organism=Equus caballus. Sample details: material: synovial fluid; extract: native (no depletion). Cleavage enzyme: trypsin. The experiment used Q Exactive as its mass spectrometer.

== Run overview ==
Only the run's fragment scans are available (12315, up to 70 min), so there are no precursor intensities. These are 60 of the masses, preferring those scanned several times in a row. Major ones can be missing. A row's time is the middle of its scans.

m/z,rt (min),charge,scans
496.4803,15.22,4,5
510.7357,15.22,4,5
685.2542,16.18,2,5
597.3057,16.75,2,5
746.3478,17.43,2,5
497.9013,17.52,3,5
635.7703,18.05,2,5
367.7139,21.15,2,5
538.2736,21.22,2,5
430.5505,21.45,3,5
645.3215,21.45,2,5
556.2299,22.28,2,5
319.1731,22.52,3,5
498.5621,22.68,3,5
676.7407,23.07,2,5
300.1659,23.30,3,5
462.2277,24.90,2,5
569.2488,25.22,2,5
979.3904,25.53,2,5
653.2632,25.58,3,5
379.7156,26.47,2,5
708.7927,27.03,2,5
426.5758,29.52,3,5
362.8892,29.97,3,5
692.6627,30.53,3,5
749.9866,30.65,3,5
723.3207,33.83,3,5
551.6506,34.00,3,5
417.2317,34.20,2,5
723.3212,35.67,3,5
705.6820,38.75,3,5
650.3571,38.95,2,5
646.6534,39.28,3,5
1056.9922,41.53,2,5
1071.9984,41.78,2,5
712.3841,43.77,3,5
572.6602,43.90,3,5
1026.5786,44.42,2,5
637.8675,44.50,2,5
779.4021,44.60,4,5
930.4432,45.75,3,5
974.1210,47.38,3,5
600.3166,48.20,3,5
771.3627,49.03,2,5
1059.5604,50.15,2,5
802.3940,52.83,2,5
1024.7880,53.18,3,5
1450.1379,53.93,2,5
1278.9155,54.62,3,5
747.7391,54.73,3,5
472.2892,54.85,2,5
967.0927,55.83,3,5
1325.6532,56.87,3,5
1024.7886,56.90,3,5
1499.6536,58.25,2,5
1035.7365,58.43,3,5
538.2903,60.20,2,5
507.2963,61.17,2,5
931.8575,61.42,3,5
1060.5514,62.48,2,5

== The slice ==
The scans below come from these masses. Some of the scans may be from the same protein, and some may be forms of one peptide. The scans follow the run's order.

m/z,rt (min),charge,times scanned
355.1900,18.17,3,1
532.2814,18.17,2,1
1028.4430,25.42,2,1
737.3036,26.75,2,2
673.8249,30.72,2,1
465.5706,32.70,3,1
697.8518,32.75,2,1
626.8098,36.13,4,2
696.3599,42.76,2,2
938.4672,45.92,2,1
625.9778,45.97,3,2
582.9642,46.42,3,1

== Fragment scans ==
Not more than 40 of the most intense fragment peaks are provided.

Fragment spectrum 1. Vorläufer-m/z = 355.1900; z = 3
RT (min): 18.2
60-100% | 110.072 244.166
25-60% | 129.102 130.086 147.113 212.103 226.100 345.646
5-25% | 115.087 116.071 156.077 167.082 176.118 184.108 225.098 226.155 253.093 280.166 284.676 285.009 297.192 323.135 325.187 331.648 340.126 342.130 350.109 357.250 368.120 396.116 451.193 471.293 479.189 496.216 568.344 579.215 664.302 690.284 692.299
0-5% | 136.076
Suggested sequence: KDDHPNLPK
Confidence: near certain, 99%
Source protein: Albumin (ALB, P35747)
Peak assignments: 110.072: imm H; 129.102: y1-H2O; 130.086: y1-NH3; 147.113: y1; 184.108: int. PN-CO; 212.103: int. PN; 225.098: int. DH-CO; 226.155: y2-H2O; 244.166: y2; 253.093: int. DH; 284.676: y5²⁺; 325.187: int. PNL; 342.130: b3-NH3; 345.646: b6-NH3²⁺; 357.250: y3; 368.120: int. DDH; 471.293: y4; 479.189: b4-NH3; 496.216: b4; 568.344: y5; 690.284: b6-NH3

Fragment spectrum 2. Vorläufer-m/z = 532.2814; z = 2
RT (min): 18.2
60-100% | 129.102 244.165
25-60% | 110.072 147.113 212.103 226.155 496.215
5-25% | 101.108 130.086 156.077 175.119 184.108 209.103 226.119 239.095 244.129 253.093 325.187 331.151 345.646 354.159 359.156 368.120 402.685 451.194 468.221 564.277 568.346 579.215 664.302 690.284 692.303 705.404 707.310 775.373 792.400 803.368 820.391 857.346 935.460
Same neutral mass as scan 1, in a different charge state and at about the same time. Shared peaks include scan 1's b4, y1, y2 and y5.
Suggested sequence: KDDHPNLPK
Confidence: near certain, 99%
Source protein: Albumin (ALB, P35747)
Peak assignments: 101.108: a1; 110.072: imm H; 129.102: y1-H2O; 130.086: y1-NH3; 147.113: y1; 184.108: int. PN-CO; 212.103: int. PN; 226.119: b2-H2O; 226.155: y2-H2O; 244.129: b2; 244.165: y2; 253.093: int. DH; 325.187: int. PNL; 345.646: b6-NH3²⁺; 354.159: b6²⁺; 359.156: b3; 368.120: int. DDH; 468.221: a4; 496.215: b4; 568.346: y5; 690.284: b6-NH3; 705.404: y6; 707.310: b6; 792.400: a7; 803.368: b7-NH3; 820.391: b7; 935.460: y8

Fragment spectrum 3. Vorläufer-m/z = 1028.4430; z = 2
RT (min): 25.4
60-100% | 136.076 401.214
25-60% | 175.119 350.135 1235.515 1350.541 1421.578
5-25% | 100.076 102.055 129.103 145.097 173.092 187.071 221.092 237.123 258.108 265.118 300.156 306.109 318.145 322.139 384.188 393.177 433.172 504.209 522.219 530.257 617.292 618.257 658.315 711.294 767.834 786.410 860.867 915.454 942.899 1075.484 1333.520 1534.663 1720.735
Suggested sequence: ATYGELADC(+57.02)C(+57.02)EKQEPER
Confidence: near certain, 99%
Source protein: Albumin (ALB, P35747)
Peak assignments: 102.055: imm E; 136.076: imm Y; 145.097: a2; 173.092: b2; 175.119: y1; 187.071: int. GE; 221.092: int. YG; 237.123: int. TY-CO; 258.108: int. QE; 265.118: int. TY; 300.156: int. GEL; 318.145: b3-H2O; 322.139: int. TYG; 350.135: int. YGE; 384.188: y3-NH3; 393.177: b4; 401.214: y3; 504.209: b5-H2O; 522.219: b5; 530.257: y4; 617.292: b6-H2O; 618.257: y9²⁺; 658.315: y5; 711.294: y11²⁺; 767.834: y12²⁺; 786.410: y6; 860.867: y14²⁺; 915.454: y7; 1075.484: y8; 1235.515: y9; 1333.520: y10-NH3; 1350.541: y10; 1421.578: y11; 1534.663: y12; 1720.735: y14

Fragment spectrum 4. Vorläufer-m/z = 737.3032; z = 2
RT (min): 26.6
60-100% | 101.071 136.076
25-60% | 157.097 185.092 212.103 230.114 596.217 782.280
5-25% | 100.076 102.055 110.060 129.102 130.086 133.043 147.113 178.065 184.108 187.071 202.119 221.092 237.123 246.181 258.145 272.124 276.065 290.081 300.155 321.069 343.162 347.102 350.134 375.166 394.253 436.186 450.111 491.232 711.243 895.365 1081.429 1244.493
Suggested sequence: (+57.02)-ATYGELADC(+57.02)C(+57.02)EK
Confidence: likely, 70%
Source protein: Albumin (ALB, P35747), if the peptide is right
Peak assignments: 101.071: a1; 102.055: imm E; 129.102: y1-H2O; 130.086: y1-NH3; 133.043: imm C(cam); 136.076: imm Y; 147.113: y1; 187.071: int. GE; 202.119: a2; 212.103: b2-H2O; 221.092: int. YG; 230.114: b2; 258.145: y2-H2O; 276.065: int. DC(+57.02); 290.081: int. C(+57.02)E; 300.155: int. GEL; 321.069: int. C(+57.02)C(+57.02); 347.102: int. ADC(+57.02); 350.134: int. YGE; 375.166: b3-H2O; 436.186: y3; 450.111: int. C(+57.02)C(+57.02)E; 596.217: y4; 711.243: y5; 782.280: y6; 895.365: y7; 1081.429: y9; 1244.493: y10

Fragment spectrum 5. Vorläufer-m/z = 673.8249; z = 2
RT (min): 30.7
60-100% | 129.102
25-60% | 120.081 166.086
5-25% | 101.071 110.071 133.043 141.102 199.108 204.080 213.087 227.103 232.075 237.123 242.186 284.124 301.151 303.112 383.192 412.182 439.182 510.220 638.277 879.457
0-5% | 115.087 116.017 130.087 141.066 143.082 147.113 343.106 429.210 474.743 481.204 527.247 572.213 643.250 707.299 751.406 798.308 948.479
Suggested sequence: LKPEPDAQC(+57.02)AAF
Confidence: very likely, 85%
Source protein: Albumin (ALB, P35747)
Peak assignments: 101.071: imm Q; 120.081: imm F; 133.043: imm C(cam); 166.086: y1; 237.123: y2; 242.186: b2; 284.124: int. PDA; 303.112: int. C(+57.02)AA; 412.182: int. PDAQ; 439.182: int. PEPD; 510.220: int. PEPDA; 572.213: int. PDAQC(+57.02); 638.277: int. PEPDAQ; 643.250: int. PDAQC(+57.02)A; 879.457: b8

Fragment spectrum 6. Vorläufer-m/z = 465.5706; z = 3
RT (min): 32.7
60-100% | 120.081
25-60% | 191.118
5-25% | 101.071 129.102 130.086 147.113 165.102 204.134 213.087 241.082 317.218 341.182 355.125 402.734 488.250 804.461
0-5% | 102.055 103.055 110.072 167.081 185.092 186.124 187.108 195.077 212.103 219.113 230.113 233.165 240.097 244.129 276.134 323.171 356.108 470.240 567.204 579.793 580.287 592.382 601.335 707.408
Suggested sequence: AFQEDPDKFLGK
Confidence: near certain, 99%
Source protein: Albumin (ALB, P35747)
Peak assignments: 101.071: imm Q; 102.055: imm E; 120.081: imm F; 129.102: y1-H2O; 130.086: y1-NH3; 147.113: y1; 185.092: int. DP-CO; 186.124: y2-H2O; 187.108: y2-NH3; 191.118: a2; 204.134: y2; 213.087: int. DP; 219.113: b2; 244.129: int. DK; 276.134: int. FQ; 317.218: y3; 341.182: int. PDK; 402.734: y7²⁺; 488.250: int. PDKF; 579.793: y10-H2O²⁺; 580.287: y10-NH3²⁺; 592.382: y5; 601.335: int. PDKFL; 707.408: y6; 804.461: y7

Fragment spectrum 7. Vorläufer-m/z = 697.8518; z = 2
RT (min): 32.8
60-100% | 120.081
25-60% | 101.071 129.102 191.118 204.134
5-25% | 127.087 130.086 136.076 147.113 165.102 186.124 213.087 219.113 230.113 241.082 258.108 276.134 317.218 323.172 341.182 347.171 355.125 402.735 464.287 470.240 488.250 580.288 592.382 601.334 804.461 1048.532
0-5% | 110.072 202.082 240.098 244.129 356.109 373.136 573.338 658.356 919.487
The same neutral mass as scan 6, in a different charge state and at about the same time. Shared peaks include scan 6's b2, y1, y2, y3, y5, y7 and y7²⁺.
Suggested sequence: AFQEDPDKFLGK
Confidence: near certain, 99%
Source protein: Albumin (ALB, P35747)
Peak assignments: 101.071: imm Q; 120.081: imm F; 129.102: y1-H2O; 130.086: y1-NH3; 147.113: y1; 186.124: y2-H2O; 191.118: a2; 204.134: y2; 213.087: int. DP; 219.113: b2; 230.113: int. QE-CO; 240.098: int. QE-H2O; 244.129: int. DK; 258.108: int. QE; 276.134: int. FQ; 317.218: y3; 341.182: int. PDK; 347.171: b3; 355.125: int. QED-H2O; 373.136: int. QED; 402.735: y7²⁺; 464.287: y4; 488.250: int. PDKF; 580.288: y10-NH3²⁺; 592.382: y5; 601.334: int. PDKFL; 658.356: int. PDKFLG; 804.461: y7; 919.487: y8; 1048.532: y9

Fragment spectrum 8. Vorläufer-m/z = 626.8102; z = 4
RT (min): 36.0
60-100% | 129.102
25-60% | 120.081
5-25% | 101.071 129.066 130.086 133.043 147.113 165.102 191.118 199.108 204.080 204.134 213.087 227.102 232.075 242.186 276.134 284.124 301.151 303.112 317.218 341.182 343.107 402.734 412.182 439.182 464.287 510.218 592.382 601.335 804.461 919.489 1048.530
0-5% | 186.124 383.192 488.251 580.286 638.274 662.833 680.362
Against scan 6, the neutral mass is about 1109.52 Da heavier. Shared peaks include scan 6's y1, y2, y3, y5, y7 and y7²⁺.
Suggested sequence: LKPEPDAQC(+57.02)AAFQEDPDKFLGK
Confidence: very likely, 90%
Source protein: Albumin (ALB, P35747)
Peak assignments: 101.071: imm Q; 120.081: imm F; 129.102: y1-H2O; 130.086: y1-NH3; 133.043: imm C(cam); 147.113: y1; 186.124: y2-H2O; 204.134: y2; 242.186: b2; 284.124: int. PDA; 303.112: int. C(+57.02)AA; 317.218: y3; 341.182: int. PDK; 402.734: y7²⁺; 412.182: int. PDAQ; 439.182: int. PEPD; 464.287: y4; 488.251: int. PDKF; 510.218: int. PEPDA; 580.286: y10-NH3²⁺; 592.382: y5; 601.335: int. PDKFL; 638.274: int. PEPDAQ; 680.362: b6; 804.461: y7; 919.489: y8; 1048.530: y9

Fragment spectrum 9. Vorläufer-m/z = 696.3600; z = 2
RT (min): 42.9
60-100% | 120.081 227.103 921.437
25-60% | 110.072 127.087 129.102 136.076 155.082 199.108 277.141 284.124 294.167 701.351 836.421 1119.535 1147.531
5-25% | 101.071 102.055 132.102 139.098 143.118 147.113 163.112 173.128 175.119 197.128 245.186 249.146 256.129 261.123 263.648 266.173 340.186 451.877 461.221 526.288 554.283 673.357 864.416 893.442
Suggested sequence: RHPYFYGPELL
Confidence: near certain, 99%
Source protein: Albumin (ALB, P35747)
Peak assignments: 102.055: imm E; 110.072: imm H; 120.081: imm F; 127.087: int. GP-CO; 132.102: y1; 136.076: imm Y; 155.082: int. GP; 199.108: int. PE-CO; 227.103: int. PE; 245.186: y2; 261.123: int. PY; 266.173: a2; 277.141: b2-NH3; 284.124: int. GPE; 294.167: b2; 340.186: int. PEL; 461.221: b7²⁺; 526.288: a4; 554.283: b4; 673.357: y6-H2O; 701.351: b5; 836.421: a6; 864.416: b6; 893.442: a7; 921.437: b7; 1119.535: a9; 1147.531: b9

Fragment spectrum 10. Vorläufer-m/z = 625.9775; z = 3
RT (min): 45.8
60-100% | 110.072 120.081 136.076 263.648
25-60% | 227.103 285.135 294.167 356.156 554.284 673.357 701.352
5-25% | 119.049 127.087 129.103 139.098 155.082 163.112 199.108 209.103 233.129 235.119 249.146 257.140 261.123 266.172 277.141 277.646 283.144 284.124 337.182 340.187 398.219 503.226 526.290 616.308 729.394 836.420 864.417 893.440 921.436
Relative to scan 9, this peptide measures about 484.21 Da heavier. The peaks in common include scan 9's b2, b4, b5, b6 and b7. Moved by the same mass: that scan's y1 to 616.308 (y5 here), y2 to 729.394 (y6 here).
Suggested sequence: RHPYFYGPELLFHAE
Confidence: near certain, 99%
Source protein: Albumin (ALB, P35747)
Peak assignments: 110.072: imm H; 120.081: imm F; 127.087: int. GP-CO; 136.076: imm Y; 155.082: int. GP; 199.108: int. PE-CO; 209.103: int. HA; 227.103: int. PE; 233.129: int. PY-CO; 235.119: int. HP; 257.140: int. FH-CO; 261.123: int. PY; 266.172: a2; 277.141: b2-NH3; 277.646: b4²⁺; 284.124: int. GPE; 285.135: int. FH; 294.167: b2; 340.187: int. PEL; 356.156: y3; 398.219: int. LFH; 503.226: y4; 526.290: a4; 554.284: b4; 616.308: y5; 673.357: a5; 701.352: b5; 729.394: y6; 836.420: a6; 864.417: b6; 893.440: a7; 921.436: b7

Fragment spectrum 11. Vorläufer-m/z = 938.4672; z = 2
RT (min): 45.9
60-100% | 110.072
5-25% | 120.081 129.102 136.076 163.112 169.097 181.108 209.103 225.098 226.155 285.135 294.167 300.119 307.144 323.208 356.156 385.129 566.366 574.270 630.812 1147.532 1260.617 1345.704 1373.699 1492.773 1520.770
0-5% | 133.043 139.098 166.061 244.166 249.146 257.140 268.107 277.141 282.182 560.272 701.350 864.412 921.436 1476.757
The same neutral mass as scan 10, in a different charge state and at about the same time. The peaks in common include that scan's b2, b5, b6, b7 and y3.
Suggested sequence: RHPYFYGPELLFHAE
Confidence: near certain, 99%
Source protein: Albumin (ALB, P35747)
Peak assignments: 110.072: imm H; 120.081: imm F; 136.076: imm Y; 181.108: int. HA-CO; 209.103: int. HA; 257.140: int. FH-CO; 277.141: b2-NH3; 285.135: int. FH; 294.167: b2; 356.156: y3; 574.270: b9²⁺; 630.812: b10²⁺; 701.350: b5; 864.412: b6; 921.436: b7; 1147.532: b9; 1260.617: b10; 1345.704: a11; 1373.699: b11; 1492.773: a12; 1520.770: b12

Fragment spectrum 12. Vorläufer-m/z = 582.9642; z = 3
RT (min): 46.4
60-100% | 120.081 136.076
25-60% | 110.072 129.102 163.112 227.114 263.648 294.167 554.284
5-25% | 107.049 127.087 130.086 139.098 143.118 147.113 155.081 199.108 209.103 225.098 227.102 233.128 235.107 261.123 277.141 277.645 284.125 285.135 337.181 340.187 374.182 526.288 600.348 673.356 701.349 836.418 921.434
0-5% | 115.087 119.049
Compared with scan 10, the neutral mass is about 129.04 Da lighter. Shared peaks include scan 10's b2, b4, b4²⁺, b5 and b7. Shifted by that mass: that scan's y3 to 227.114 (y2 here), y4 to 374.182 (y3 here), y6 to 600.348 (y5 here).
Suggested sequence: RHPYFYGPELLFHA
Confidence: near certain, 99%
Source protein: Albumin (ALB, P35747)
Peak assignments: 110.072: imm H; 120.081: imm F; 127.087: int. GP-CO; 136.076: imm Y; 155.081: int. GP; 199.108: int. PE-CO; 209.103: y2-H2O; 227.102: int. PE; 227.114: y2; 233.128: int. PY-CO; 261.123: int. PY; 277.141: b2-NH3; 277.645: b4²⁺; 284.125: int. GPE; 285.135: int. FH; 294.167: b2; 340.187: int. PEL; 374.182: y3; 526.288: a4; 554.284: b4; 600.348: y5; 673.356: a5; 701.349: b5; 921.434: b7

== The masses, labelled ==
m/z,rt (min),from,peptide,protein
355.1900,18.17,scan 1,KDDHPNLPK,ALB
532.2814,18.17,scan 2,KDDHPNLPK,ALB
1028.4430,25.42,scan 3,ATYGELADC(+57.02)C(+57.02)EKQEPER,ALB
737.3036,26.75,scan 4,(+57.02)-ATYGELADC(+57.02)C(+57.02)EK (uncertain),"ALB, if the peptide is right"
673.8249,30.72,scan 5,LKPEPDAQC(+57.02)AAF,ALB
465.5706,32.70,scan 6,AFQEDPDKFLGK,ALB
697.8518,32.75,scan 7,AFQEDPDKFLGK,ALB
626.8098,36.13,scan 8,LKPEPDAQC(+57.02)AAFQEDPDKFLGK,ALB
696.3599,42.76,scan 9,RHPYFYGPELL,ALB
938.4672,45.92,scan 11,RHPYFYGPELLFHAE,ALB
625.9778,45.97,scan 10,RHPYFYGPELLFHAE,ALB
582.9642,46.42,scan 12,RHPYFYGPELLFHA,ALB

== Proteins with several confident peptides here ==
- Scans 1, 2, 3, 5, 6, 7, 8, 9, 10, 11 and 12: 8 peptides of Albumin (ALB, P35747). These scans cover residues 106-122, 130-160 and 168-182 of its 607 residues. Scan 4 may belong here too.